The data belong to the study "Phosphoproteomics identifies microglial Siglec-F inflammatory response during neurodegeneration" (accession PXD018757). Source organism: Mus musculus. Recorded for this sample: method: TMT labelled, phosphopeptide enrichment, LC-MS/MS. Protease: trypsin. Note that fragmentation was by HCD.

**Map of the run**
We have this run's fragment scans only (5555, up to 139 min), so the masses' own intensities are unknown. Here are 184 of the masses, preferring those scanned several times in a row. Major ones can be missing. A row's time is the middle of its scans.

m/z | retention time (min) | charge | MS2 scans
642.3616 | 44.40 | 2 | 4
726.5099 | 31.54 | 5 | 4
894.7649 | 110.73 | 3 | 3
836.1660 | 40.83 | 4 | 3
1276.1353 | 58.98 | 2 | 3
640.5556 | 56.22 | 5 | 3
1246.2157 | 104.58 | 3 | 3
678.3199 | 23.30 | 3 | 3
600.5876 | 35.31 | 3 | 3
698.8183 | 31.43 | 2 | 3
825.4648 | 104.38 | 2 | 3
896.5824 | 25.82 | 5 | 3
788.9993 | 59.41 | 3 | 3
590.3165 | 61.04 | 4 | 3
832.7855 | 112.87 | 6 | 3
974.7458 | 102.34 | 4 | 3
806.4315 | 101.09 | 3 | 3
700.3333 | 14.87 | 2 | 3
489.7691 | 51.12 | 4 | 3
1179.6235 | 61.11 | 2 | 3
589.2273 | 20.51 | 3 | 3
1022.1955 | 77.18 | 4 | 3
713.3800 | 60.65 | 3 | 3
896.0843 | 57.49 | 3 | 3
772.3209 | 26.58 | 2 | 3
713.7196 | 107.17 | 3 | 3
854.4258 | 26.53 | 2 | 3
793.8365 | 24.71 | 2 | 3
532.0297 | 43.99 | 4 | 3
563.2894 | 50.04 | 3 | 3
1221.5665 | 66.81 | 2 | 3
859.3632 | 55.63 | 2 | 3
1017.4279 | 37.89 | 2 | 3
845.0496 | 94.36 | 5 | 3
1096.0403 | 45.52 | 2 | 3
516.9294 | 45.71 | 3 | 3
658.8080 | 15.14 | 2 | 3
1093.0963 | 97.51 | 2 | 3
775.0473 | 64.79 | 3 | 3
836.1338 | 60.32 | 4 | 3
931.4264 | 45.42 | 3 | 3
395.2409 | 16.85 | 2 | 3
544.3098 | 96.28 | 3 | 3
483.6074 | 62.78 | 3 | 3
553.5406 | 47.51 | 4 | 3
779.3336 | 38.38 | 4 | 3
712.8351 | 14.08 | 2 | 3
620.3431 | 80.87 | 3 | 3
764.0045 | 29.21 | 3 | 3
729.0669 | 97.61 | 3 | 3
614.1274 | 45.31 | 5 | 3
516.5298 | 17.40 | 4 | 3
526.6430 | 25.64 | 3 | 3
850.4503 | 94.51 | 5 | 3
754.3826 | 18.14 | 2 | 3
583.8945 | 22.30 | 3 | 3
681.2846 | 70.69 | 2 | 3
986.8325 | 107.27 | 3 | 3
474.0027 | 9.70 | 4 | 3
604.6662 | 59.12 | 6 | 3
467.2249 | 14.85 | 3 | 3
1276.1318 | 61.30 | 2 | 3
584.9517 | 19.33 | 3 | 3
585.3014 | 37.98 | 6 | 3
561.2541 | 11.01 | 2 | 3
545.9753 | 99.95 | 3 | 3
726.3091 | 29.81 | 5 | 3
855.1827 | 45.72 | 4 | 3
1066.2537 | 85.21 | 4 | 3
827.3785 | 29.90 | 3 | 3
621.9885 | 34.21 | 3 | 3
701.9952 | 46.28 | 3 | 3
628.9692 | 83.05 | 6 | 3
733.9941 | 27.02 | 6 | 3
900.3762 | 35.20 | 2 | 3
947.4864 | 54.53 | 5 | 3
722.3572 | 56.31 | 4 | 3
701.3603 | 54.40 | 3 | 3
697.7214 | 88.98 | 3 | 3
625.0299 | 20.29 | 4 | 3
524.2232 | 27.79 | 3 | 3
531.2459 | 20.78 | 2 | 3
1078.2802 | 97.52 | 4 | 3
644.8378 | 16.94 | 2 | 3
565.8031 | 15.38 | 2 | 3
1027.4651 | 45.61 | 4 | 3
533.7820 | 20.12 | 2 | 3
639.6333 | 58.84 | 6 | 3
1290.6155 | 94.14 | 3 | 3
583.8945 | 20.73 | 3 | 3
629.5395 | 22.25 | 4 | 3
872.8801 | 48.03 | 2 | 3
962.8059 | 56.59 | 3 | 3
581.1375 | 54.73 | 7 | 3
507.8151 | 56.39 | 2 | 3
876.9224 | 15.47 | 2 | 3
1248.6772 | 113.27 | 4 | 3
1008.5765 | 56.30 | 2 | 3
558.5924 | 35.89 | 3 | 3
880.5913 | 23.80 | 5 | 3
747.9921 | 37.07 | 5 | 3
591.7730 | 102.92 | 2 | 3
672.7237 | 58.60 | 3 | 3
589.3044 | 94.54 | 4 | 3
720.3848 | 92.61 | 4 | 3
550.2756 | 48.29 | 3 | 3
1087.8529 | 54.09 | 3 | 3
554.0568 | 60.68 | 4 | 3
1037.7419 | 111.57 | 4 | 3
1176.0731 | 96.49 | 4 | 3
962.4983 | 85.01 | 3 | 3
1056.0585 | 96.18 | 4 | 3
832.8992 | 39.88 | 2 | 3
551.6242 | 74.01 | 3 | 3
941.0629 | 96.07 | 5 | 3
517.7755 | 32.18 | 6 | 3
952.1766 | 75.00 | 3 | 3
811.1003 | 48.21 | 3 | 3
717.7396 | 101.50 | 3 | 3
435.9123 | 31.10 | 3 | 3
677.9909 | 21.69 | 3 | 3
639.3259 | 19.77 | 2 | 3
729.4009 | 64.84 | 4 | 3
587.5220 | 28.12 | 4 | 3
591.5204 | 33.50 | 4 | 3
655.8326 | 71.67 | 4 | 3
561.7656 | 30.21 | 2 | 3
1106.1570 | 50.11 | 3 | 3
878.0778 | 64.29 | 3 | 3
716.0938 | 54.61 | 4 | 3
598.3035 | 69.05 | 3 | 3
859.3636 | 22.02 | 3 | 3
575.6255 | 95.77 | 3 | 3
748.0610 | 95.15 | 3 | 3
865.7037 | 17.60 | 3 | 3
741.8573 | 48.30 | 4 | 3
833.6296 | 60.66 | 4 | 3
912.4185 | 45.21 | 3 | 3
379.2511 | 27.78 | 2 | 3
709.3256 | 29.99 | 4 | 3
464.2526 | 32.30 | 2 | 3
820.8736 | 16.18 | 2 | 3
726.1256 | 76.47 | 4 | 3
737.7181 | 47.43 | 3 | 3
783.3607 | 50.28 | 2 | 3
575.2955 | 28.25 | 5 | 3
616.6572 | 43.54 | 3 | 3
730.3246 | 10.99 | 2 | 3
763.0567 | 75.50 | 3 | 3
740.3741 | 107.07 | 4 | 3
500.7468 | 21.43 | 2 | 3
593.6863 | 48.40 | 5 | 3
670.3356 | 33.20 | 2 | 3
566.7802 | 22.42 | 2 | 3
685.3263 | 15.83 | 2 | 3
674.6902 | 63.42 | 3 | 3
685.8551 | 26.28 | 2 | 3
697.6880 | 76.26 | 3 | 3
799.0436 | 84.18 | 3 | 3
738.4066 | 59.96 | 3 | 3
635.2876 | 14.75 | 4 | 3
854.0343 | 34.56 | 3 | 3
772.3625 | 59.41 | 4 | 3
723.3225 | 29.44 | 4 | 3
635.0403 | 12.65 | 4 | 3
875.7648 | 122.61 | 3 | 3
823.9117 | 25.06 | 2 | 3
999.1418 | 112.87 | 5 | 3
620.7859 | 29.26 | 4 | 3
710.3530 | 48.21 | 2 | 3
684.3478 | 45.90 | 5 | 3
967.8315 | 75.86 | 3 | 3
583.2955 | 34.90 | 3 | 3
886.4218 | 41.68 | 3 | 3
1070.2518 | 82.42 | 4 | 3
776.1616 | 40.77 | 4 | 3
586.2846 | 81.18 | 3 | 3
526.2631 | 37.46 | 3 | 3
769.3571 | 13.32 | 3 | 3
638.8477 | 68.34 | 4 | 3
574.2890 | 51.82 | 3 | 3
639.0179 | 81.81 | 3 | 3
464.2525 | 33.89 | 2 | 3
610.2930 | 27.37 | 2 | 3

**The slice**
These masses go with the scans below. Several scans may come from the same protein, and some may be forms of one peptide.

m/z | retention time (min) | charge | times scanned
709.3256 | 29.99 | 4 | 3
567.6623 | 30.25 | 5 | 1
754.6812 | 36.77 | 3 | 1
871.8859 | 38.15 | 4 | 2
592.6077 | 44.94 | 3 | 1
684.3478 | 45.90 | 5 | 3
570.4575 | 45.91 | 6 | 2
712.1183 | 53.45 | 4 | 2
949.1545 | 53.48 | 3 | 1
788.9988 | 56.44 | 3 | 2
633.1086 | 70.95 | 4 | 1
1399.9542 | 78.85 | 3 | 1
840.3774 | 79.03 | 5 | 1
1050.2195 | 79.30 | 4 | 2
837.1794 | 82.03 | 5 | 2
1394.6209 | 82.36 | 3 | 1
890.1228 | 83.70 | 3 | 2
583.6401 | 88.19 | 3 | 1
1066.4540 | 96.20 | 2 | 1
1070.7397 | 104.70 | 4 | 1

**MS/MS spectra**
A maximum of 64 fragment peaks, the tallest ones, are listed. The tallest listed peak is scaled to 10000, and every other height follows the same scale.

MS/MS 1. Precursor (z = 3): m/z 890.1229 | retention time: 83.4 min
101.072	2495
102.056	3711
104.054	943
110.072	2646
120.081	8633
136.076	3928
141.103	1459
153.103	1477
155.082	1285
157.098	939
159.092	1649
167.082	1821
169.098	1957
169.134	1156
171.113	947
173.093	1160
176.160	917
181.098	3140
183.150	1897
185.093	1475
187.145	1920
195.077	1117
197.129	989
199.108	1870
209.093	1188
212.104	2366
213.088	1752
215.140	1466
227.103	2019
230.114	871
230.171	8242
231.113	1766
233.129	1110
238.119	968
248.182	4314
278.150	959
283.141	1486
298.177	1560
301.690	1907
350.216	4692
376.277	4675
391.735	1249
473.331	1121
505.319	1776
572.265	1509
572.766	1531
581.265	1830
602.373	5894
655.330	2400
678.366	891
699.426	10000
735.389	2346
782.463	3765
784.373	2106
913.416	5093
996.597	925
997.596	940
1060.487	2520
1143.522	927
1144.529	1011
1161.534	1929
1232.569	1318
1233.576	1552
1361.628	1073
Best hit: [TMT6plex]-YFDEEFTAQTITIT[Phospho]PPEK[TMT6plex]
Certainty: near certain
Other candidates: -
Marked peaks: 376.277 (y1) | 505.319 (y2) | 602.373 (y3) | 301.690 (y3^2) | 699.426 (y4) | 350.216 (y4^2) | 655.330 (b3) | 784.373 (b4) | 913.416 (b5) | 1060.487 (b6) | 1161.534 (b7) | 1232.569 (b8) | 782.463 (y5-H3PO4) | 391.735 (y5-H3PO4^2) | 996.597 (y7-H3PO4) | 1143.522 (b7-H2O) | 155.082 (internal TA-H2O) | 173.093 (internal TA) | 187.145 (internal TI-CO) | 197.129 (internal TI-H2O) | 199.108 (internal PE-CO) | 209.093 (internal PE-H2O) | 212.104 (internal QT-H2O) | 215.140 (internal TI) | 227.103 (internal PE) | 230.114 (internal QT) | 101.072 (imm. Q) | 102.056 (imm. E) | 120.081 (imm. F) | 136.076 (imm. Y) | 230.171 (whole tag) | 997.596 (y7-H3PO4+i) | 1144.529 (b7-H2O+i) | 1233.576 (b8+i)

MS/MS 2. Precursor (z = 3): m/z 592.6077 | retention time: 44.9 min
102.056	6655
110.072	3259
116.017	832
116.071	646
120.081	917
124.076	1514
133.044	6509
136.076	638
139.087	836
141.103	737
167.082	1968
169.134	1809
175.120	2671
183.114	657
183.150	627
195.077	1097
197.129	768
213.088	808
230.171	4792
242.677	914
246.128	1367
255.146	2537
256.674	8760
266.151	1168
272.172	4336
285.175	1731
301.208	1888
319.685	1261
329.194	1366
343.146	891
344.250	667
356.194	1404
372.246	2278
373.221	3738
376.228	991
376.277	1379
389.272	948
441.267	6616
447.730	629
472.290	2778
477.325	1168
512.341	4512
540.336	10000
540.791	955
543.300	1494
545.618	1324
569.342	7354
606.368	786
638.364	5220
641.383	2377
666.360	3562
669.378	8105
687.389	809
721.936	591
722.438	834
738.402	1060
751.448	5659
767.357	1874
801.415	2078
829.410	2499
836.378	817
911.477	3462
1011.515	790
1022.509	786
Best hit: [TMT6plex]-AAS[Phospho]VEC[Carbamidomethyl]IS[Phospho]PVTPR
Certainty: near certain
Other candidates: -
Marked peaks: 175.120 (y1) | 272.172 (y2) | 373.221 (y3) | 472.290 (y4) | 569.342 (y5) | 285.175 (y5^2) | 301.208 (b1) | 372.246 (b2) | 767.357 (b5) | 255.146 (y2-NH3) | 356.194 (y3-NH3) | 638.364 (y6-H3PO4) | 319.685 (y6-H3PO4^2) | 751.448 (y7-H3PO4) | 376.228 (y7-H3PO4^2) | 911.477 (y8-H3PO4) | 441.267 (b3-H3PO4) | 540.336 (b4-H3PO4) | 669.378 (b5-H3PO4) | 829.410 (b6-H3PO4) | 344.250 (a2) | 169.134 (internal PV-CO) | 197.129 (internal PV) | 102.056 (imm. E) | 133.044 (imm. C(cam)) | 230.171 (whole tag)

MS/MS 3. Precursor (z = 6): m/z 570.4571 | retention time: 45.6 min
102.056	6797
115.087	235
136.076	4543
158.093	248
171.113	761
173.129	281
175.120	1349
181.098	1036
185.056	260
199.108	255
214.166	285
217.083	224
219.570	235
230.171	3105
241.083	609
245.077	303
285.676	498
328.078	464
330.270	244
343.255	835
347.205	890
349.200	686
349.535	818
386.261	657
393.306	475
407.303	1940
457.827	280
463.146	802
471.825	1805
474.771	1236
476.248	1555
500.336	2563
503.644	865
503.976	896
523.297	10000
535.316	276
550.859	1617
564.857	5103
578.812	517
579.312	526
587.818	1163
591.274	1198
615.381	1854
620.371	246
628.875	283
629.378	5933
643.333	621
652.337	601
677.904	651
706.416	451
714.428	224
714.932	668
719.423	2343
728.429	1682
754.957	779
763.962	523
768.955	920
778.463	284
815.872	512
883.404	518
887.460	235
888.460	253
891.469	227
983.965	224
Best hit: [TMT6plex]-LLK[TMT6plex]EGEEPTVY[Phospho]SDDEEPK[TMT6plex]DETAR
Certainty: toss-up
Other candidates: [TMT6plex]-LLK[TMT6plex]EGEEPTVYS[Phospho]DDEEPK[TMT6plex]DETAR, long shot; [TMT6plex]-LLK[TMT6plex]EGEEPT[Phospho]VYSDDEEPK[TMT6plex]DETAR, long shot
Marked peaks, taking the likeliest candidate: 175.120 (y1) | 347.205 (y3) | 476.248 (y4) | 591.274 (y5) | 474.771 (y6^2) | 523.297 (y7^2) | 349.200 (y7^3) | 587.818 (y8^2) | 652.337 (y9^2) | 343.255 (b1) | 407.303 (b3^2) | 471.825 (b4^2) | 500.336 (b5^2) | 564.857 (b6^2) | 629.378 (b7^2) | 677.904 (b8^2) | 728.429 (b9^2) | 158.093 (y1-NH3) | 578.812 (y8-H2O^2) | 643.333 (y9-H2O^2) | 620.371 (b7-H2O^2) | 719.423 (b9-H2O^2) | 768.955 (b10-H2O^2) | 171.113 (internal PT-CO) | 181.098 (internal PT-H2O) | 199.108 (internal PT) | 217.083 (internal DE-CO) | 245.077 (internal DE) | 102.056 (imm. E) | 136.076 (imm. Y) | 230.171 (whole tag) | 349.535 (y7^3+i) | 579.312 (y8-H2O^2+i)

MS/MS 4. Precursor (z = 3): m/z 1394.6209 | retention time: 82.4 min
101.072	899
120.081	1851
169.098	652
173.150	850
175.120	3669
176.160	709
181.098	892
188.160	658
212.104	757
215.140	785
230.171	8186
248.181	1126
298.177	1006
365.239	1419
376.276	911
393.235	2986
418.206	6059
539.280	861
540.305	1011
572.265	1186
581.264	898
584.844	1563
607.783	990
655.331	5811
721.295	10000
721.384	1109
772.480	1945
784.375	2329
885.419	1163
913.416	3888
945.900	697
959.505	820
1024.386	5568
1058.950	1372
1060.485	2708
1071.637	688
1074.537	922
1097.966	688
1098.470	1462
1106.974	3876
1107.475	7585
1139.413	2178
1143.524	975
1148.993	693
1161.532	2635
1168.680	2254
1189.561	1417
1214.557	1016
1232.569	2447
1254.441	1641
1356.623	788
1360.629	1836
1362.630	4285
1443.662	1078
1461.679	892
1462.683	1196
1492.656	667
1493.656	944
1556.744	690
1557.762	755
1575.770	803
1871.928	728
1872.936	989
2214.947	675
Compared with scan 1, the neutral mass is about 1513.49 Da heavier. The peaks in common include scan 1's b3, b4, b5, b6, b7 and b8. Shifted by that mass, divided by the ion's charge: scan 1's y4^2 to 1106.974 (y17^2 here).
Best hit: [TMT6plex]-YFDEEFTAQTITIT[Phospho]PPEK[TMT6plex]YDDDGMDGMDNER
Certainty: likely
Other candidates: [TMT6plex]-YFDEEFTAQTIT[Phospho]ITPPEK[TMT6plex]YDDDGMDGMDNER, long shot
Marked peaks, taking the likeliest candidate: 175.120 (y1) | 418.206 (y3) | 721.295 (y6) | 1024.386 (y9) | 1139.413 (y10) | 1254.441 (y11) | 1106.974 (y17^2) | 393.235 (b1) | 540.305 (b2) | 655.331 (b3) | 784.375 (b4) | 913.416 (b5) | 1060.485 (b6) | 1161.532 (b7) | 1232.569 (b8) | 1360.629 (b9) | 1461.679 (b10) | 1097.966 (y17-H2O^2) | 1098.470 (y17-NH3^2) | 1362.630 (y22-H3PO4^2) | 1143.524 (b7-H2O) | 1214.557 (b8-H2O) | 1443.662 (b10-H2O) | 1556.744 (b11-H2O) | 1871.928 (b14-H3PO4) | 365.239 (a1) | 885.419 (a5) | 215.140 (internal TI) | 959.505 (internal PPEK[TMT6plex]YD) | 101.072 (imm. Q) | 120.081 (imm. F) | 230.171 (whole tag) | 1107.475 (y17^2+i) | 1462.683 (b10+i) | 1872.936 (b14-H3PO4+i)

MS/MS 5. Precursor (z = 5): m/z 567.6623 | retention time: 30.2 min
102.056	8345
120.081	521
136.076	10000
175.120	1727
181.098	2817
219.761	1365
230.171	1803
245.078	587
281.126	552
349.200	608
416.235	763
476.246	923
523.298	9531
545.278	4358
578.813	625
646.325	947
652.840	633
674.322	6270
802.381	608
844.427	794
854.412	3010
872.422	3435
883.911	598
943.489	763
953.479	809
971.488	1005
Best hit: [TMT6plex]-EGEEPTVYS[Phospho]DDEEPK[TMT6plex]DETAR
Certainty: likely
Other candidates: [TMT6plex]-EGEEPTVY[Phospho]SDDEEPK[TMT6plex]DETAR, long shot
Marked peaks, taking the likeliest candidate: 175.120 (y1) | 476.246 (y4) | 523.298 (y7^2) | 349.200 (y7^3) | 416.235 (b2) | 545.278 (b3) | 674.322 (b4) | 872.422 (b6) | 971.488 (b7) | 578.813 (y8-H2O^2) | 854.412 (b6-H2O) | 953.479 (b7-H2O) | 646.325 (a4) | 844.427 (a6) | 943.489 (a7) | 245.078 (internal DE) | 102.056 (imm. E) | 136.076 (imm. Y) | 230.171 (whole tag)

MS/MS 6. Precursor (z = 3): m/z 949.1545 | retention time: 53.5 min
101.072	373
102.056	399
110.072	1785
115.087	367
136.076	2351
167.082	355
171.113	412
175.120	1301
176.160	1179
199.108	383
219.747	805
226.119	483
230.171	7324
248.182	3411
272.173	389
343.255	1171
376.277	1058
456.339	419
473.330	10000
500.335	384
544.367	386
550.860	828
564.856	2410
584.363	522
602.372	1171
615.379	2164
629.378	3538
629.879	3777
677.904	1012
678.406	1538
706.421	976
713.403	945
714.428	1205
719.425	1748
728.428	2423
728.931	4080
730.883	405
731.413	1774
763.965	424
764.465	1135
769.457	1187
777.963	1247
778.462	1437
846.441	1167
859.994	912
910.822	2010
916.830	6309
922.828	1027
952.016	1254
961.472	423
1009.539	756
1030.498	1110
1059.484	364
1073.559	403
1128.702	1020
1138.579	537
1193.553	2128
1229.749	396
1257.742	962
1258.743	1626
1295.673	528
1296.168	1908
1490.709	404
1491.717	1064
Best hit: [TMT6plex]-LLK[TMT6plex]EGEEPTVYS[Phospho]DDEEPK[TMT6plex]
Certainty: near certain
Other candidates: -
Marked peaks: 376.277 (y1) | 473.330 (y2) | 602.372 (y3) | 731.413 (y4) | 846.441 (y5) | 961.472 (y6) | 343.255 (b1) | 456.339 (b2) | 500.335 (b5^2) | 1128.702 (b6) | 564.856 (b6^2) | 1257.742 (b7) | 629.378 (b7^2) | 677.904 (b8^2) | 728.428 (b9^2) | 777.963 (b10^2) | 584.363 (y3-H2O) | 713.403 (y4-H2O) | 1030.498 (y7-H3PO4) | 1193.553 (y8-H3PO4) | 719.425 (b9-H2O^2) | 769.457 (b10-NH3^2) | 1073.559 (b15-H3PO4^2) | 1229.749 (a7) | 171.113 (internal PT-CO) | 199.108 (internal PT) | 102.056 (imm. E) | 136.076 (imm. Y) | 230.171 (whole tag) | 629.879 (b7^2+i) | 678.406 (b8^2+i) | 728.931 (b9^2+i) | 778.462 (b10^2+i)

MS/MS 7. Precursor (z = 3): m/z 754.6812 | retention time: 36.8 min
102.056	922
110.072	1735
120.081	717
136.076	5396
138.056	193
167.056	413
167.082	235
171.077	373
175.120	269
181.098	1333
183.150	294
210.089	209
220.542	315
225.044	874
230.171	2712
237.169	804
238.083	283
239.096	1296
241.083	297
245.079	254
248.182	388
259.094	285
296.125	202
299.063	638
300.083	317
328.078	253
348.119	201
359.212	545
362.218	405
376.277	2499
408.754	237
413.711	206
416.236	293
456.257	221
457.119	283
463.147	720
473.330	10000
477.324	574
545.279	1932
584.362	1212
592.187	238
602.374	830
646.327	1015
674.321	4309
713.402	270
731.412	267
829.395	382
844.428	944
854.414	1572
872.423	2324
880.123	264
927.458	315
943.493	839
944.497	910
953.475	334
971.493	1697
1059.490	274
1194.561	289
Compared with scan 6, the neutral mass is about 583.42 Da lighter. The peaks in common include scan 6's y1, y2, y3 and y4. Shifted by that mass: that scan's b6 to 545.279 (b3 here), b7 to 674.321 (b4 here).
Best hit: [TMT6plex]-EGEEPTVYS[Phospho]DDEEPK[TMT6plex]
Certainty: likely
Other candidates: [TMT6plex]-EGEEPTVY[Phospho]SDDEEPK[TMT6plex], long shot
Marked peaks, taking the likeliest candidate: 376.277 (y1) | 473.330 (y2) | 237.169 (y2^2) | 602.374 (y3) | 731.412 (y4) | 359.212 (b1) | 416.236 (b2) | 545.279 (b3) | 674.321 (b4) | 872.423 (b6) | 971.493 (b7) | 584.362 (y3-H2O) | 713.402 (y4-H2O) | 854.414 (b6-H2O) | 953.475 (b7-H2O) | 646.327 (a4) | 844.428 (a6) | 943.493 (a7) | 241.083 (internal EE-H2O) | 245.079 (internal DE) | 259.094 (internal EE) | 102.056 (imm. E) | 136.076 (imm. Y) | 230.171 (whole tag) | 944.497 (a7+i)

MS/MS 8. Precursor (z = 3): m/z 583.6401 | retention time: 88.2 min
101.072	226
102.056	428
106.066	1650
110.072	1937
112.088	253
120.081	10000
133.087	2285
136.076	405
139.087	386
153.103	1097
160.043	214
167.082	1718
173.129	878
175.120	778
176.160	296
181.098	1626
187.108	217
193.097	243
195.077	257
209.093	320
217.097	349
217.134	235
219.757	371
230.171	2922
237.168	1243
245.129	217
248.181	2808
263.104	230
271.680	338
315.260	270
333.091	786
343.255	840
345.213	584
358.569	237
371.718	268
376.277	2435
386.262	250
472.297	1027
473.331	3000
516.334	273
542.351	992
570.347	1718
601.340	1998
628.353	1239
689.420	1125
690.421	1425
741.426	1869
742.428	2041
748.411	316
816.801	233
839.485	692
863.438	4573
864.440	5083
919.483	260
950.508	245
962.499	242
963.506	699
Best hit: [TMT6plex]-LEEFDVFS[Phospho]PK[TMT6plex]
Certainty: near certain
Other candidates: -
Marked peaks: 376.277 (y1) | 473.331 (y2) | 237.168 (y2^2) | 343.255 (b1) | 472.297 (b2) | 601.340 (b3) | 748.411 (b4) | 863.438 (b5) | 962.499 (b6) | 542.351 (y3-H3PO4) | 271.680 (y3-H3PO4^2) | 689.420 (y4-H3PO4) | 345.213 (y4-H3PO4^2) | 315.260 (a1) | 263.104 (internal FD) | 102.056 (imm. E) | 120.081 (imm. F) | 230.171 (whole tag)

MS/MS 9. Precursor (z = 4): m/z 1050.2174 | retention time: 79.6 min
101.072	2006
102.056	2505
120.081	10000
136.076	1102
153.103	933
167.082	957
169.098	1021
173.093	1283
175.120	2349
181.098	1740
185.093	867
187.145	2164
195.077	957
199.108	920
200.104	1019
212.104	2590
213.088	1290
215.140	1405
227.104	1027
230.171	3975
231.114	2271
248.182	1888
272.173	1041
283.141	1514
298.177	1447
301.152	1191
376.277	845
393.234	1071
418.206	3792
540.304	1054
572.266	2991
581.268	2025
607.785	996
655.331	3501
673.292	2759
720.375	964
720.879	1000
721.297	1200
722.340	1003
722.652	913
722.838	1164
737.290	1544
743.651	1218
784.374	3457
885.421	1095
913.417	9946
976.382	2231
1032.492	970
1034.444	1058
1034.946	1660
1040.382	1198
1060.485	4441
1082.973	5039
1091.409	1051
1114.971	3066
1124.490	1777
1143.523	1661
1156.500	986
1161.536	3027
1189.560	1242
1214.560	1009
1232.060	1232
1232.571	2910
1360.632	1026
Against scan 1, the neutral mass is about 1529.49 Da heavier. The peaks in common include scan 1's b3, b4, b5, b6, b7 and b8. Moved by the same mass, divided by the ion's charge: scan 1's y4^2 to 1114.971 (y17^2 here).
Best hit: [TMT6plex]-YFDEEFTAQTITIT[Phospho]PPEK[TMT6plex]YDDDGMDGM[Oxidation]DNER
Certainty: toss-up
Other candidates: [TMT6plex]-YFDEEFTAQT[Phospho]ITITPPEK[TMT6plex]YDDDGMDGM[Oxidation]DNER, long shot; [TMT6plex]-YFDEEFTAQTIT[Phospho]ITPPEK[TMT6plex]YDDDGMDGM[Oxidation]DNER, long shot
Marked peaks, taking the likeliest candidate: 175.120 (y1) | 418.206 (y3) | 737.290 (y6) | 1040.382 (y9) | 1114.971 (y17^2) | 743.651 (y17^3) | 393.234 (b1) | 540.304 (b2) | 655.331 (b3) | 784.374 (b4) | 913.417 (b5) | 1060.485 (b6) | 1161.536 (b7) | 1232.571 (b8) | 1360.632 (b9) | 673.292 (y6-CH4SO) | 976.382 (y9-CH4SO) | 1091.409 (y10-CH4SO) | 1082.973 (y17-CH4SO^2) | 1156.500 (y18-H3PO4^2) | 1143.523 (b7-H2O) | 1214.560 (b8-H2O) | 885.421 (a5) | 1032.492 (a6) | 173.093 (internal TA) | 187.145 (internal TI-CO) | 199.108 (internal PE-CO) | 200.104 (internal AQ) | 215.140 (internal TI) | 227.104 (internal PE) | 283.141 (internal TAQ-H2O) | 301.152 (internal TAQ) | 101.072 (imm. Q) | 102.056 (imm. E) | 120.081 (imm. F) | 136.076 (imm. Y) | 230.171 (whole tag)

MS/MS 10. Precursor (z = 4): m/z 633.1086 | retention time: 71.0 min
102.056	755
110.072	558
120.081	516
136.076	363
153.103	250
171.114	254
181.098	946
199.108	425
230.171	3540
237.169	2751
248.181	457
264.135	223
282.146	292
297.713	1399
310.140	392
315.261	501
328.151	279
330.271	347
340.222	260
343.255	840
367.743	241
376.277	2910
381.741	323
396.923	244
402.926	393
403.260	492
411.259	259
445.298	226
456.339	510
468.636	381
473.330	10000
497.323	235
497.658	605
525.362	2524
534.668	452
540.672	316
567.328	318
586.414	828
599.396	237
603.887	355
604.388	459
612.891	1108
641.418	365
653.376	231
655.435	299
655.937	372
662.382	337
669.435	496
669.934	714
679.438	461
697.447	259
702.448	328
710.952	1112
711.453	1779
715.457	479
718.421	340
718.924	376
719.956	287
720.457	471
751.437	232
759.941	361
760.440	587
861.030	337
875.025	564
Best hit: [TMT6plex]-LLS[Phospho]PGTSK[TMT6plex]IT[Phospho]PTELPK[TMT6plex]
Certainty: likely
Other candidates: [TMT6plex]-LLS[Phospho]PGTSK[TMT6plex]ITPT[Phospho]ELPK[TMT6plex], long shot
Marked peaks, taking the likeliest candidate: 376.277 (y1) | 473.330 (y2) | 237.169 (y2^2) | 586.414 (y3) | 715.457 (y4) | 343.255 (b1) | 456.339 (b2) | 718.421 (b9^2) | 697.447 (y4-H2O) | 525.362 (b3-H3PO4) | 679.438 (b5-H3PO4) | 612.891 (b8-H3PO4^2) | 669.435 (b9-H3PO4^2) | 759.941 (b10-H3PO4^2) | 315.261 (a1) | 171.114 (internal PT-CO) | 181.098 (internal PT-H2O) | 199.108 (internal PT) | 310.140 (internal PTE-H2O) | 328.151 (internal PTE) | 445.298 (internal SK[TMT6plex]) | 102.056 (imm. E) | 230.171 (whole tag) | 669.934 (b9-H3PO4^2+i) | 718.924 (b9^2+i) | 760.440 (b10-H3PO4^2+i)

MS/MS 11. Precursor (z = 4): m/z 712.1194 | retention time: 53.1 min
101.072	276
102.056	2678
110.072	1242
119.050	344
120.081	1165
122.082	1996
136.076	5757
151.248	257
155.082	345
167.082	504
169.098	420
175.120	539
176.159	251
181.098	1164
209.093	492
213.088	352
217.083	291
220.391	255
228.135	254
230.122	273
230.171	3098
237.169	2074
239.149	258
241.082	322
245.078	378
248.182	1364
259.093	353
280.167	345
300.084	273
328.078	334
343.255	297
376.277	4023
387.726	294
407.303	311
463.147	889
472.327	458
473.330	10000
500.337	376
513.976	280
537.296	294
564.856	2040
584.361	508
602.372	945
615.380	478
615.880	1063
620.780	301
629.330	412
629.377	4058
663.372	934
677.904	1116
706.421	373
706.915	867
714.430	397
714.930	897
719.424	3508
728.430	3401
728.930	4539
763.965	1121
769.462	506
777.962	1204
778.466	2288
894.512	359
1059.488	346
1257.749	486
The same neutral mass as scan 6, at another charge and at about the same time. A modification may sit on another residue here, which would move the fragments between the two sites. Recurring here: scan 6's b7, b7^2, b8^2, b9^2, b10^2, y1, y2 and y3.
Best hit: [TMT6plex]-LLK[TMT6plex]EGEEPTVY[Phospho]SDDEEPK[TMT6plex]
Certainty: toss-up
Other candidates: [TMT6plex]-LLK[TMT6plex]EGEEPTVYS[Phospho]DDEEPK[TMT6plex], toss-up
Marked peaks, taking the likeliest candidate: 376.277 (y1) | 473.330 (y2) | 237.169 (y2^2) | 602.372 (y3) | 343.255 (b1) | 407.303 (b3^2) | 500.337 (b5^2) | 564.856 (b6^2) | 1257.749 (b7) | 629.377 (b7^2) | 677.904 (b8^2) | 728.430 (b9^2) | 777.962 (b10^2) | 584.361 (y3-H2O) | 719.424 (b9-H2O^2) | 217.083 (internal DE-CO) | 241.082 (internal EE-H2O) | 245.078 (internal DE) | 259.093 (internal EE) | 102.056 (imm. E) | 136.076 (imm. Y) | 230.171 (whole tag) | 728.930 (b9^2+i)

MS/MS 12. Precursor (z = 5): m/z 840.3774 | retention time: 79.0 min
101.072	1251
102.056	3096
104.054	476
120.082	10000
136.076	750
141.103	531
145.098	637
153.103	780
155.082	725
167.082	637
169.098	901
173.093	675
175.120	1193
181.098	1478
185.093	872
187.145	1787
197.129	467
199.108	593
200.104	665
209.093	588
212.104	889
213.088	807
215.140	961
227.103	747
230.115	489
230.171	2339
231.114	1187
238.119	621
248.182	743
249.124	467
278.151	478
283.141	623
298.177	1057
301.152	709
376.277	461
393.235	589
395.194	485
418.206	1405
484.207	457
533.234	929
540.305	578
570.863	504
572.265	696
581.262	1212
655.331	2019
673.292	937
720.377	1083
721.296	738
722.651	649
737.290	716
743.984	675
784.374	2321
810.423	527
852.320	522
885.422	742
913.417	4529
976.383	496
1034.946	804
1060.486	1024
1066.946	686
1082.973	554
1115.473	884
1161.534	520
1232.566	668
Best hit: [TMT6plex]-YFDEEFTAQTITIT[Phospho]PPEK[TMT6plex]YDDDGMDGM[Oxidation]DNER
Certainty: toss-up
Other candidates: [TMT6plex]-YFDEEFTAQTITITPPEK[TMT6plex]Y[Phospho]DDDGMDGM[Oxidation]DNER, long shot; [TMT6plex]-YFDEEFTAQT[Phospho]ITITPPEK[TMT6plex]YDDDGMDGM[Oxidation]DNER, long shot; [TMT6plex]-YFDEEFTAQTIT[Phospho]ITPPEK[TMT6plex]YDDDGMDGM[Oxidation]DNER, long shot
Marked peaks, taking the likeliest candidate: 175.120 (y1) | 418.206 (y3) | 533.234 (y4) | 737.290 (y6) | 852.320 (y7) | 393.235 (b1) | 540.305 (b2) | 655.331 (b3) | 784.374 (b4) | 913.417 (b5) | 1060.486 (b6) | 1161.534 (b7) | 1232.566 (b8) | 673.292 (y6-CH4SO) | 976.383 (y9-CH4SO) | 885.422 (a5) | 145.098 (internal TA-CO) | 155.082 (internal TA-H2O) | 173.093 (internal TA) | 187.145 (internal TI-CO) | 197.129 (internal TI-H2O) | 199.108 (internal PE-CO) | 200.104 (internal AQ) | 209.093 (internal PE-H2O) | 212.104 (internal QT-H2O) | 215.140 (internal TI) | 227.103 (internal PE) | 230.115 (internal QT) | 231.114 (internal FT-H2O) | 249.124 (internal FT) | 283.141 (internal TAQ-H2O) | 301.152 (internal TAQ) | 101.072 (imm. Q) | 102.056 (imm. E) | 104.054 (imm. M) | 120.082 (imm. F) | 136.076 (imm. Y) | 230.171 (whole tag)

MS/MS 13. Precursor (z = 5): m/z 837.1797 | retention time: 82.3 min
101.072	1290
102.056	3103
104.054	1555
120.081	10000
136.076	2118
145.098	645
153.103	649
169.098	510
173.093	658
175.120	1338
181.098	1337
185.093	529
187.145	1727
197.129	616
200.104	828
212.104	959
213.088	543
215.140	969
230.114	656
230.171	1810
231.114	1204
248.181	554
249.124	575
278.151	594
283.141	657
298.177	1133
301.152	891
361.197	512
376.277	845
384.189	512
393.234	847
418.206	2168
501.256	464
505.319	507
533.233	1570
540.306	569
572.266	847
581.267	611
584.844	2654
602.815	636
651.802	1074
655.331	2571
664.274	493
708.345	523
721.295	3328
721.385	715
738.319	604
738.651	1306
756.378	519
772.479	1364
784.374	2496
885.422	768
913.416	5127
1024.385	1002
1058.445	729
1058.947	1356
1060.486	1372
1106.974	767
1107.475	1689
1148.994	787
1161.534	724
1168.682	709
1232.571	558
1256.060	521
Compared with scan 1, the neutral mass is about 1513.52 Da heavier. Recurring here: that scan's b3, b4, b5, b6, b7 and b8. Moved by the same mass, divided by the ion's charge: that scan's y3^2 to 1058.445 (y16^2 here), y4^2 to 1106.974 (y17^2 here).
Best hit: [TMT6plex]-YFDEEFTAQTITIT[Phospho]PPEK[TMT6plex]YDDDGMDGMDNER
Certainty: likely
Other candidates: [TMT6plex]-YFDEEFTAQT[Phospho]ITITPPEK[TMT6plex]YDDDGMDGMDNER, long shot; [TMT6plex]-YFDEEFTAQTIT[Phospho]ITPPEK[TMT6plex]YDDDGMDGMDNER, long shot
Marked peaks, taking the likeliest candidate: 175.120 (y1) | 418.206 (y3) | 533.233 (y4) | 664.274 (y5) | 721.295 (y6) | 1024.385 (y9) | 1058.445 (y16^2) | 1106.974 (y17^2) | 738.319 (y17^3) | 393.234 (b1) | 540.306 (b2) | 655.331 (b3) | 784.374 (b4) | 913.416 (b5) | 1060.486 (b6) | 1161.534 (b7) | 1232.571 (b8) | 756.378 (a4) | 885.422 (a5) | 145.098 (internal TA-CO) | 173.093 (internal TA) | 187.145 (internal TI-CO) | 197.129 (internal TI-H2O) | 200.104 (internal AQ) | 212.104 (internal QT-H2O) | 215.140 (internal TI) | 230.114 (internal QT) | 231.114 (internal FT-H2O) | 249.124 (internal FT) | 283.141 (internal TAQ-H2O) | 301.152 (internal TAQ) | 101.072 (imm. Q) | 102.056 (imm. E) | 104.054 (imm. M) | 120.081 (imm. F) | 136.076 (imm. Y) | 230.171 (whole tag) | 738.651 (y17^3+i) | 1058.947 (y16^2+i) | 1107.475 (y17^2+i)

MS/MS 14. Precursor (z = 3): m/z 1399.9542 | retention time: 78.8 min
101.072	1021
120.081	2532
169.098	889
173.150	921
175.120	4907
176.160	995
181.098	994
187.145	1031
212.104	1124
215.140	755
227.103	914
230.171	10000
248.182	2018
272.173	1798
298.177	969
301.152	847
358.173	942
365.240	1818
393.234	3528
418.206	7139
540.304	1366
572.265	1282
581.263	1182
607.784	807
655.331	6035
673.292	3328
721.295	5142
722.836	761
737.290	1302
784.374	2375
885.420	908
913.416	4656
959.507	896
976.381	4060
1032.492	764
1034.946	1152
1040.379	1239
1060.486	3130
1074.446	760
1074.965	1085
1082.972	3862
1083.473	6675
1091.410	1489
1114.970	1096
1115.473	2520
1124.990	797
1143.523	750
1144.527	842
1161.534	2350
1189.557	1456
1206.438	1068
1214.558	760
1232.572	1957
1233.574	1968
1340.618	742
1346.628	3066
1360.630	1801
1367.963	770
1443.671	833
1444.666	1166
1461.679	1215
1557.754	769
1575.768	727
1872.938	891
Against scan 1, the neutral mass is about 1529.49 Da heavier. Shared peaks include scan 1's b3, b4, b5, b6, b7 and b8. Shifted by that mass, divided by the ion's charge: scan 1's y4^2 to 1114.970 (y17^2 here).
Best hit: [TMT6plex]-YFDEEFTAQTITIT[Phospho]PPEK[TMT6plex]YDDDGM[Oxidation]DGMDNER
Certainty: toss-up
Other candidates: [TMT6plex]-YFDEEFTAQTITIT[Phospho]PPEK[TMT6plex]YDDDGMDGM[Oxidation]DNER, long shot; [TMT6plex]-YFDEEFTAQTIT[Phospho]ITPPEK[TMT6plex]YDDDGM[Oxidation]DGMDNER, long shot
Marked peaks, taking the likeliest candidate: 175.120 (y1) | 418.206 (y3) | 721.295 (y6) | 1040.379 (y9) | 1114.970 (y17^2) | 393.234 (b1) | 540.304 (b2) | 655.331 (b3) | 784.374 (b4) | 913.416 (b5) | 1060.486 (b6) | 1161.534 (b7) | 1232.572 (b8) | 1360.630 (b9) | 1461.679 (b10) | 976.381 (y9-CH4SO) | 1091.410 (y10-CH4SO) | 1206.438 (y11-CH4SO) | 1082.972 (y17-CH4SO^2) | 1143.523 (b7-H2O) | 1214.558 (b8-H2O) | 1443.671 (b10-H2O) | 365.240 (a1) | 885.420 (a5) | 1032.492 (a6) | 187.145 (internal TI-CO) | 215.140 (internal TI) | 227.103 (internal PE) | 301.152 (internal TAQ) | 959.507 (internal PPEK[TMT6plex]YD) | 101.072 (imm. Q) | 120.081 (imm. F) | 230.171 (whole tag) | 1083.473 (y17-CH4SO^2+i) | 1115.473 (y17^2+i) | 1144.527 (b7-H2O+i) | 1233.574 (b8+i) | 1444.666 (b10-H2O+i)

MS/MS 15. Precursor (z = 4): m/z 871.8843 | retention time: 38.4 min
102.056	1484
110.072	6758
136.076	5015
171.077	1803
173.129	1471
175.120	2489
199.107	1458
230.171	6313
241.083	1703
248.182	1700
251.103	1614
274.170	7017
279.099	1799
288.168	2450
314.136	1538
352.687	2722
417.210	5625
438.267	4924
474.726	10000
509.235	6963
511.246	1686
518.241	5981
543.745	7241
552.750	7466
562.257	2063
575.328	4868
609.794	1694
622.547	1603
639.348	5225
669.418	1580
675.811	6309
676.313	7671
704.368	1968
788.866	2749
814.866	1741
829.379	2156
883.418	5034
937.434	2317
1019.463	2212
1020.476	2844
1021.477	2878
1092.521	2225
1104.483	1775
Best hit: [TMT6plex]-HAHEEDSSIDYDLS[Phospho]PTDTAAHEDYVTTR
Certainty: very likely
Other candidates: -
Marked peaks: 175.120 (y1) | 639.348 (y5) | 883.418 (y7) | 1020.476 (y8) | 788.866 (y14^2) | 438.267 (b2) | 575.328 (b3) | 288.168 (b3^2) | 704.368 (b4) | 352.687 (b4^2) | 417.210 (b5^2) | 474.726 (b6^2) | 518.241 (b7^2) | 675.811 (b10^2) | 814.866 (b12^2) | 937.434 (y17-H3PO4^2) | 509.235 (b7-H2O^2) | 1104.483 (b8-H2O) | 552.750 (b8-H2O^2) | 199.107 (internal PT) | 251.103 (internal DY-CO) | 279.099 (internal DY) | 314.136 (internal PTD) | 102.056 (imm. E) | 110.072 (imm. H) | 136.076 (imm. Y) | 230.171 (whole tag) | 676.313 (b10^2+i) | 1021.477 (y8+i)

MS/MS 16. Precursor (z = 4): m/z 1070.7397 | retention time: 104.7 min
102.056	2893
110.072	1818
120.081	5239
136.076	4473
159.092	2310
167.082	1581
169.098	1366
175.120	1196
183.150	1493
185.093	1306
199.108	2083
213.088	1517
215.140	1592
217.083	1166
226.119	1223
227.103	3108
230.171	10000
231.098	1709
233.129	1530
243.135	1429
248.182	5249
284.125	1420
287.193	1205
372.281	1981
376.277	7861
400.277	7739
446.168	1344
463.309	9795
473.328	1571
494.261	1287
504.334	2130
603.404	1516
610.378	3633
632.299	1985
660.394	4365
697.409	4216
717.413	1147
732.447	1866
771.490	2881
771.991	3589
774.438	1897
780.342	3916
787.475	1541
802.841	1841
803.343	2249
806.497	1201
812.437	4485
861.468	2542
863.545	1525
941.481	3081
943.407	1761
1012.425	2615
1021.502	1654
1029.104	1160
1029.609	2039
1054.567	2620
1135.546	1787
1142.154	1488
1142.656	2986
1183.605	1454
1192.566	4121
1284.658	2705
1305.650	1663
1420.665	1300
Best hit: [TMT6plex]-GLPYGGSC[Carbamidomethyl]GGGIDGGGSS[Phospho]VTTSGEFSNDITELEDSFSK[TMT6plex]
Certainty: long shot
Other candidates: [TMT6plex]-GLPYGGSC[Carbamidomethyl]GGGIDGGGS[Phospho]SVTTSGEFSNDITELEDSFSK[TMT6plex], long shot; [TMT6plex]-GLPYGGSC[Carbamidomethyl]GGGIDGGGSSVTTS[Phospho]GEFSNDITELEDSFSK[TMT6plex], long shot; [TMT6plex]-GLPYGGSC[Carbamidomethyl]GGGIDGGGSSVTTSGEFS[Phospho]NDITELEDSFSK[TMT6plex], long shot
Marked peaks, taking the likeliest candidate: 376.277 (y1) | 463.309 (y2) | 610.378 (y3) | 697.409 (y4) | 812.437 (y5) | 941.481 (y6) | 1054.567 (y7) | 1183.605 (y8) | 1284.658 (y9) | 287.193 (b1) | 400.277 (b2) | 660.394 (b4) | 717.413 (b5) | 774.438 (b6) | 861.468 (b7) | 1021.502 (b8) | 1135.546 (b10) | 1192.566 (b11) | 1305.650 (b12) | 1420.665 (b13) | 372.281 (a2) | 213.088 (internal TE-H2O) | 215.140 (internal IT) | 231.098 (internal TE) | 243.135 (internal EL) | 102.056 (imm. E) | 120.081 (imm. F) | 136.076 (imm. Y) | 230.171 (whole tag)

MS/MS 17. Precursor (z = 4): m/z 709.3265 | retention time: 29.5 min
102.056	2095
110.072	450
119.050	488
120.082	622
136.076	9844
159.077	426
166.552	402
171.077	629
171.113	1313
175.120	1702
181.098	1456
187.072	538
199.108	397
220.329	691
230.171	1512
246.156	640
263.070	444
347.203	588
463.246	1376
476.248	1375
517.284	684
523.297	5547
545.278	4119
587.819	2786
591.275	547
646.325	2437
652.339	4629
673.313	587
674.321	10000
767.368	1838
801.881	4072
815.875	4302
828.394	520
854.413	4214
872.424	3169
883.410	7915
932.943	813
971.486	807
Best hit: [TMT6plex]-EGEEPTVYS[Phospho]DDEEPK[TMT6plex]DETAR
Certainty: near certain
Other candidates: -
Marked peaks: 175.120 (y1) | 246.156 (y2) | 347.203 (y3) | 476.248 (y4) | 591.275 (y5) | 523.297 (y7^2) | 587.819 (y8^2) | 652.339 (y9^2) | 767.368 (y11^2) | 545.278 (b3) | 674.321 (b4) | 872.424 (b6) | 971.486 (b7) | 801.881 (y12-H3PO4^2) | 883.410 (y13-H3PO4^2) | 932.943 (y14-H3PO4^2) | 854.413 (b6-H2O) | 517.284 (a3) | 646.325 (a4) | 159.077 (internal GE-CO) | 171.113 (internal PT-CO) | 181.098 (internal PT-H2O) | 187.072 (internal GE) | 199.108 (internal PT) | 102.056 (imm. E) | 136.076 (imm. Y) | 230.171 (whole tag)

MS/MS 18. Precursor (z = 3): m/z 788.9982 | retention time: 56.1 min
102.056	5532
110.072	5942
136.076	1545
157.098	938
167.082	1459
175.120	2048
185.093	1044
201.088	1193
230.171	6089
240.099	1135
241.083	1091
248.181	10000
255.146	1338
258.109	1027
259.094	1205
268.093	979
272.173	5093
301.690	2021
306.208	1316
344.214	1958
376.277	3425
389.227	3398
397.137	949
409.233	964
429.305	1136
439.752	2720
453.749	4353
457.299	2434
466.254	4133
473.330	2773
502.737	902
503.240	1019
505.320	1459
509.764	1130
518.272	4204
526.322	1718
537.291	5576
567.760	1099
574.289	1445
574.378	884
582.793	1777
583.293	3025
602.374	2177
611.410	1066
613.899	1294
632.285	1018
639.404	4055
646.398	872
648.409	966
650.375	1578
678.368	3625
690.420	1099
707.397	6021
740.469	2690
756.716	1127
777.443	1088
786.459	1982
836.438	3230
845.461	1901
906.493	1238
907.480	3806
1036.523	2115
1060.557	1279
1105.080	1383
Best hit: [TMT6plex]-NIS[Phospho]LS[Phospho]S[Phospho]EEEAEGLAGHPR
Certainty: near certain
Other candidates: -
Marked peaks: 175.120 (y1) | 272.173 (y2) | 409.233 (y3) | 466.254 (y4) | 537.291 (y5) | 650.375 (y6) | 707.397 (y7) | 836.438 (y8) | 907.480 (y9) | 1036.523 (y10) | 344.214 (b1) | 457.299 (b2) | 255.146 (y2-NH3) | 509.764 (y10-H2O^2) | 526.322 (b3-H3PO4) | 639.404 (b4-H3PO4) | 429.305 (a2) | 240.099 (internal AEG-H2O) | 258.109 (internal AEG) | 102.056 (imm. E) | 110.072 (imm. H) | 230.171 (whole tag)

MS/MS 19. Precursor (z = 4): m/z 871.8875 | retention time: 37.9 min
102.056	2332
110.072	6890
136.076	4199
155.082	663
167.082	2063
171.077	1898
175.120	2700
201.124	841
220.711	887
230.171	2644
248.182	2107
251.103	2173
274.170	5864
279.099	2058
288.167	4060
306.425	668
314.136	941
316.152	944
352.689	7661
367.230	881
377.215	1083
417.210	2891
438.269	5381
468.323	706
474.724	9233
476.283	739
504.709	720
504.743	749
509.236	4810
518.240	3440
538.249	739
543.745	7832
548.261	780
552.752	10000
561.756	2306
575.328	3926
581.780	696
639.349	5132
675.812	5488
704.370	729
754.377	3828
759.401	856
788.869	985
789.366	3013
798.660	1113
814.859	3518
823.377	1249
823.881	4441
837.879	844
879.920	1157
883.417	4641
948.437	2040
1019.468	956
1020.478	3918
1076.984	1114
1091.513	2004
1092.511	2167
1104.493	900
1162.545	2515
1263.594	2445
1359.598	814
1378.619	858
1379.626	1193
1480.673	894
Same precursor as scan 15. Recurring here: that scan's b7^2, b10^2, b12^2, y1, y5, y7, y8 and y14^2.
Best hit: [TMT6plex]-HAHEEDSSIDYDLS[Phospho]PTDTAAHEDYVTTR
Certainty: likely
Other candidates: [TMT6plex]-HAHEEDSSIDYDLSPT[Phospho]DTAAHEDYVTTR, long shot
Marked peaks, taking the likeliest candidate: 175.120 (y1) | 377.215 (y3) | 476.283 (y4) | 639.349 (y5) | 754.377 (y6) | 883.417 (y7) | 1020.478 (y8) | 1091.513 (y9) | 1162.545 (y10) | 581.780 (y10^2) | 1263.594 (y11) | 1378.619 (y12) | 788.869 (y14^2) | 367.230 (b1) | 438.269 (b2) | 575.328 (b3) | 288.167 (b3^2) | 704.370 (b4) | 352.689 (b4^2) | 417.210 (b5^2) | 948.437 (b6) | 474.724 (b6^2) | 518.240 (b7^2) | 561.756 (b8^2) | 675.812 (b10^2) | 814.859 (b12^2) | 823.377 (y15-H3PO4^2) | 879.920 (y16-H3PO4^2) | 509.236 (b7-H2O^2) | 1104.493 (b8-H2O) | 552.752 (b8-H2O^2) | 201.124 (internal SI) | 251.103 (internal DY-CO) | 279.099 (internal DY) | 314.136 (internal PTD) | 316.152 (internal SID) | 102.056 (imm. E) | 110.072 (imm. H) | 136.076 (imm. Y) | 230.171 (whole tag) | 1092.511 (y9+i) | 1379.626 (y12+i)

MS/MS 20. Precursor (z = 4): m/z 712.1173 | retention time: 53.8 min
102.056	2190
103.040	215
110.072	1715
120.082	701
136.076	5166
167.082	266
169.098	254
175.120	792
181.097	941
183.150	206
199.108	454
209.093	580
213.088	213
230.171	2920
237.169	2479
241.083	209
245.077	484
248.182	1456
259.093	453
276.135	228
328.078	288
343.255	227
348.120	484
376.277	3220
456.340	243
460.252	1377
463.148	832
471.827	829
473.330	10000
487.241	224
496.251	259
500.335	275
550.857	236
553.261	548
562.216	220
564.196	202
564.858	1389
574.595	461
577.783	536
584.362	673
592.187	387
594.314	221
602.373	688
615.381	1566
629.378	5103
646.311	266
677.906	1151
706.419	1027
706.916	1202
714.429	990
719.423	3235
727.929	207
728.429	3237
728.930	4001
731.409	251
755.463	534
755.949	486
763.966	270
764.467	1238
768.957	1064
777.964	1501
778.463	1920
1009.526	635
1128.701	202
Best hit: [TMT6plex]-LLK[TMT6plex]EGEEPTVY[Phospho]SDDEEPK[TMT6plex]
Certainty: toss-up
Other candidates: [TMT6plex]-LLK[TMT6plex]EGEEPTVYS[Phospho]DDEEPK[TMT6plex], long shot; [TMT6plex]-LLK[TMT6plex]EGEEPT[Phospho]VYSDDEEPK[TMT6plex], long shot
Marked peaks, taking the likeliest candidate: 376.277 (y1) | 473.330 (y2) | 237.169 (y2^2) | 602.373 (y3) | 731.409 (y4) | 343.255 (b1) | 456.340 (b2) | 471.827 (b4^2) | 500.335 (b5^2) | 1128.701 (b6) | 564.858 (b6^2) | 629.378 (b7^2) | 677.906 (b8^2) | 728.429 (b9^2) | 777.964 (b10^2) | 584.362 (y3-H2O) | 719.423 (b9-H2O^2) | 768.957 (b10-H2O^2) | 181.097 (internal PT-H2O) | 199.108 (internal PT) | 241.083 (internal EE-H2O) | 245.077 (internal DE) | 259.093 (internal EE) | 102.056 (imm. E) | 136.076 (imm. Y) | 230.171 (whole tag) | 728.930 (b9^2+i) | 778.463 (b10^2+i)

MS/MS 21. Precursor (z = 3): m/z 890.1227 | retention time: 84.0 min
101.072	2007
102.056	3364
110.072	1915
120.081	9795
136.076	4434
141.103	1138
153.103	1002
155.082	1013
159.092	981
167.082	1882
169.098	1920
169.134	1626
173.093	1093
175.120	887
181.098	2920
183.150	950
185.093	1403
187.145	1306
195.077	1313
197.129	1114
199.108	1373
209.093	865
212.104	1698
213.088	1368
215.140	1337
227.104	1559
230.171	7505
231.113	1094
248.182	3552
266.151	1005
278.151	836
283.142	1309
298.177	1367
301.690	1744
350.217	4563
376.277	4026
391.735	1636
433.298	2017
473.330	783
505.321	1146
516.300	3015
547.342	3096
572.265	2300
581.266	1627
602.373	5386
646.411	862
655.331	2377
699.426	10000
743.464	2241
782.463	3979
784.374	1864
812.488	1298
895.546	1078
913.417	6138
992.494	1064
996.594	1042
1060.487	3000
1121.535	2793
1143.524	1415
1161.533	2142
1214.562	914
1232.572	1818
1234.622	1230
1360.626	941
Same precursor as scan 1. Shared peaks include scan 1's b7, b8, y1, y2, y3, y3^2, y4 and y4^2.
Best hit: [TMT6plex]-YFDEEFTAQTITIT[Phospho]PPEK[TMT6plex]
Certainty: near certain
Other candidates: -
Marked peaks: 376.277 (y1) | 505.321 (y2) | 602.373 (y3) | 301.690 (y3^2) | 699.426 (y4) | 350.217 (y4^2) | 655.331 (b3) | 784.374 (b4) | 913.417 (b5) | 1060.487 (b6) | 1161.533 (b7) | 1232.572 (b8) | 1360.626 (b9) | 782.463 (y5-H3PO4) | 391.735 (y5-H3PO4^2) | 895.546 (y6-H3PO4) | 996.594 (y7-H3PO4) | 1143.524 (b7-H2O) | 1214.562 (b8-H2O) | 155.082 (internal TA-H2O) | 173.093 (internal TA) | 187.145 (internal TI-CO) | 197.129 (internal TI-H2O) | 199.108 (internal PE-CO) | 209.093 (internal PE-H2O) | 215.140 (internal TI) | 227.104 (internal PE) | 101.072 (imm. Q) | 102.056 (imm. E) | 120.081 (imm. F) | 136.076 (imm. Y) | 230.171 (whole tag)

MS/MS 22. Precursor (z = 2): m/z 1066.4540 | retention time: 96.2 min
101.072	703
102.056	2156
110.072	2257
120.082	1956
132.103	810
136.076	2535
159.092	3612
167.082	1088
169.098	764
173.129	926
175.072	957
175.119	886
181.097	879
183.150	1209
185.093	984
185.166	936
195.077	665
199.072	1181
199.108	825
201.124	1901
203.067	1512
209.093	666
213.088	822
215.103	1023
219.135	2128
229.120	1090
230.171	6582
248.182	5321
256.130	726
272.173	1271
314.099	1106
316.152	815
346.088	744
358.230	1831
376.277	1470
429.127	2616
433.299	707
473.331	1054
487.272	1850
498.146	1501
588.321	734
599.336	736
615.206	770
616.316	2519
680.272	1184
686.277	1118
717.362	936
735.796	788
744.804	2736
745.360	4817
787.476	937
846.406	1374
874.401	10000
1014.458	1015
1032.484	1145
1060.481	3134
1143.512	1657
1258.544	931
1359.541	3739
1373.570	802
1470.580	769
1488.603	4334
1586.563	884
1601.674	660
Best hit: [TMT6plex]-QEEEEWT[Phospho]DDDLVDSL
Certainty: near certain
Other candidates: -
Marked peaks: 132.103 (y1) | 219.135 (y2) | 358.230 (b1) | 487.272 (b2) | 616.316 (b3) | 745.360 (b4) | 874.401 (b5) | 1060.481 (b6) | 201.124 (y2-H2O) | 316.152 (y3-H2O) | 1143.512 (b7-H3PO4) | 1258.544 (b8-H3PO4) | 1373.570 (b9-H3PO4) | 1488.603 (b10-H3PO4) | 1601.674 (b11-H3PO4) | 588.321 (a3) | 717.362 (a4) | 846.406 (a5) | 1032.484 (a6) | 346.088 (internal DDD) | 101.072 (imm. Q) | 102.056 (imm. E) | 159.092 (imm. W) | 230.171 (whole tag)

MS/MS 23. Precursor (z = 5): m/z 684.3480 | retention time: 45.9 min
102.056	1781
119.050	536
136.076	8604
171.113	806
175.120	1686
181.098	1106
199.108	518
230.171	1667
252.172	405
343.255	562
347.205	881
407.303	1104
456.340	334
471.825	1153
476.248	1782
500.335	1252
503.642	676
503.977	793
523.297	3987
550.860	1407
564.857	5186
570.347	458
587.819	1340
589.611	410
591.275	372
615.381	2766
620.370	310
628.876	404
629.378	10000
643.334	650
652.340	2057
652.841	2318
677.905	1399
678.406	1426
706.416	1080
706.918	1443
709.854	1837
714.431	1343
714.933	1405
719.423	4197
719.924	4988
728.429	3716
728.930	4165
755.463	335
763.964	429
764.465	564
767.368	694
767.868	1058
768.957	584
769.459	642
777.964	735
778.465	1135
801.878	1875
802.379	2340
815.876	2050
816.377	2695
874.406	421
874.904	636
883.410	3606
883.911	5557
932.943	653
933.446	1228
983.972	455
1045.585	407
Compared with scan 6, the neutral mass is about 572.26 Da heavier. Shared peaks include scan 6's b1, b2, b5^2, b6^2, b7^2, b8^2, b9^2 and b10^2. Shifted by that mass: that scan's y2 to 1045.585 (y7 here).
Best hit: [TMT6plex]-LLK[TMT6plex]EGEEPTVYS[Phospho]DDEEPK[TMT6plex]DETAR
Certainty: very likely
Other candidates: -
Marked peaks: 175.120 (y1) | 347.205 (y3) | 476.248 (y4) | 591.275 (y5) | 1045.585 (y7) | 523.297 (y7^2) | 587.819 (y8^2) | 652.340 (y9^2) | 709.854 (y10^2) | 767.368 (y11^2) | 343.255 (b1) | 456.340 (b2) | 407.303 (b3^2) | 471.825 (b4^2) | 500.335 (b5^2) | 564.857 (b6^2) | 629.378 (b7^2) | 677.905 (b8^2) | 728.429 (b9^2) | 777.964 (b10^2) | 643.334 (y9-H2O^2) | 801.878 (y12-H3PO4^2) | 883.410 (y13-H3PO4^2) | 932.943 (y14-H3PO4^2) | 620.370 (b7-H2O^2) | 719.423 (b9-H2O^2) | 768.957 (b10-H2O^2) | 171.113 (internal PT-CO) | 181.098 (internal PT-H2O) | 199.108 (internal PT) | 570.347 (internal PK[TMT6plex]D) | 102.056 (imm. E) | 136.076 (imm. Y) | 230.171 (whole tag) | 652.841 (y9^2+i) | 678.406 (b8^2+i) | 719.924 (b9-H2O^2+i) | 728.930 (b9^2+i) | 767.868 (y11^2+i) | 769.459 (b10-H2O^2+i) | 778.465 (b10^2+i) | 802.379 (y12-H3PO4^2+i) | 883.911 (y13-H3PO4^2+i) | 933.446 (y14-H3PO4^2+i)

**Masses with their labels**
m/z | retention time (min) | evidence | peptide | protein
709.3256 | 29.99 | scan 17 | [TMT6plex]-EGEEPTVYS[Phospho]DDEEPK[TMT6plex]DETAR | Pgrmc1
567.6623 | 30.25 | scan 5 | [TMT6plex]-EGEEPTVYS[Phospho]DDEEPK[TMT6plex]DETAR (site uncertain) | Pgrmc1
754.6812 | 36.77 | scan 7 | [TMT6plex]-EGEEPTVYS[Phospho]DDEEPK[TMT6plex] (site uncertain) | Pgrmc1
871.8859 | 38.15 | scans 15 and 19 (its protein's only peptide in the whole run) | [TMT6plex]-HAHEEDSSIDYDLS[Phospho]PTDTAAHEDYVTTR | Trpc4 (rests on one peptide)
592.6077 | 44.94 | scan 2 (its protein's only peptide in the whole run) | [TMT6plex]-AAS[Phospho]VEC[Carbamidomethyl]IS[Phospho]PVTPR | Shc3 (rests on one peptide)
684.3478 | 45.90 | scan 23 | [TMT6plex]-LLK[TMT6plex]EGEEPTVYS[Phospho]DDEEPK[TMT6plex]DETAR | Pgrmc1
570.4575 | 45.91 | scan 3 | [TMT6plex]-LLK[TMT6plex]EGEEPTVY[Phospho]SDDEEPK[TMT6plex]DETAR (site uncertain) | Pgrmc1
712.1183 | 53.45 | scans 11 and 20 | [TMT6plex]-LLK[TMT6plex]EGEEPTVY[Phospho]SDDEEPK[TMT6plex] (site uncertain) | Pgrmc1
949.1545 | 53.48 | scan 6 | [TMT6plex]-LLK[TMT6plex]EGEEPTVYS[Phospho]DDEEPK[TMT6plex] | Pgrmc1
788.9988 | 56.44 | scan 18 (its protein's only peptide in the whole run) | [TMT6plex]-NIS[Phospho]LS[Phospho]S[Phospho]EEEAEGLAGHPR | Rabl6 (rests on one peptide)
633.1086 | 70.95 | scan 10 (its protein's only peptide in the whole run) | [TMT6plex]-LLS[Phospho]PGTSK[TMT6plex]IT[Phospho]PTELPK[TMT6plex] (site uncertain) | Itsn1 (rests on one peptide)
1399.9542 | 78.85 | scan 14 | [TMT6plex]-YFDEEFTAQTITIT[Phospho]PPEK[TMT6plex]YDDDGM[Oxidation]DGMDNER (site uncertain) | Akt3
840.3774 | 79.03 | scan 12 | [TMT6plex]-YFDEEFTAQTITIT[Phospho]PPEK[TMT6plex]YDDDGMDGM[Oxidation]DNER (site uncertain) | Akt3
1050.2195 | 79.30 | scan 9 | [TMT6plex]-YFDEEFTAQTITIT[Phospho]PPEK[TMT6plex]YDDDGMDGM[Oxidation]DNER (site uncertain) | Akt3
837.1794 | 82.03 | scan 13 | [TMT6plex]-YFDEEFTAQTITIT[Phospho]PPEK[TMT6plex]YDDDGMDGMDNER (site uncertain) | Akt3
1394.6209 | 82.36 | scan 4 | [TMT6plex]-YFDEEFTAQTITIT[Phospho]PPEK[TMT6plex]YDDDGMDGMDNER (site uncertain) | Akt3
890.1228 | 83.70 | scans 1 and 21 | [TMT6plex]-YFDEEFTAQTITIT[Phospho]PPEK[TMT6plex] | Akt3
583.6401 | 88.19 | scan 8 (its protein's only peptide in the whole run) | [TMT6plex]-LEEFDVFS[Phospho]PK[TMT6plex] | Dlc1 (rests on one peptide)
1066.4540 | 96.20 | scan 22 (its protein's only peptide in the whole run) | [TMT6plex]-QEEEEWT[Phospho]DDDLVDSL | Ccnh (rests on one peptide)
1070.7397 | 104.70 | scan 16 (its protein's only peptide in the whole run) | [TMT6plex]-GLPYGGSC[Carbamidomethyl]GGGIDGGGSS[Phospho]VTTSGEFSNDITELEDSFSK[TMT6plex] (only a guess) | Iqsec2, if the peptide is right (rests on one peptide)

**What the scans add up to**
- Scans 1, 4, 9, 12, 13, 14 and 21: 2 peptides of RAC-gamma serine/threonine-protein kinase (Akt3, Q9WUA6). These scans cover residues 434-464 of its 479 residues.
- Scans 3, 5, 6, 7, 11, 17, 20 and 23: 4 peptides of Membrane-associated progesterone receptor component 1 (Pgrmc1, O55022). These scans cover residues 170-192 of its 195 residues.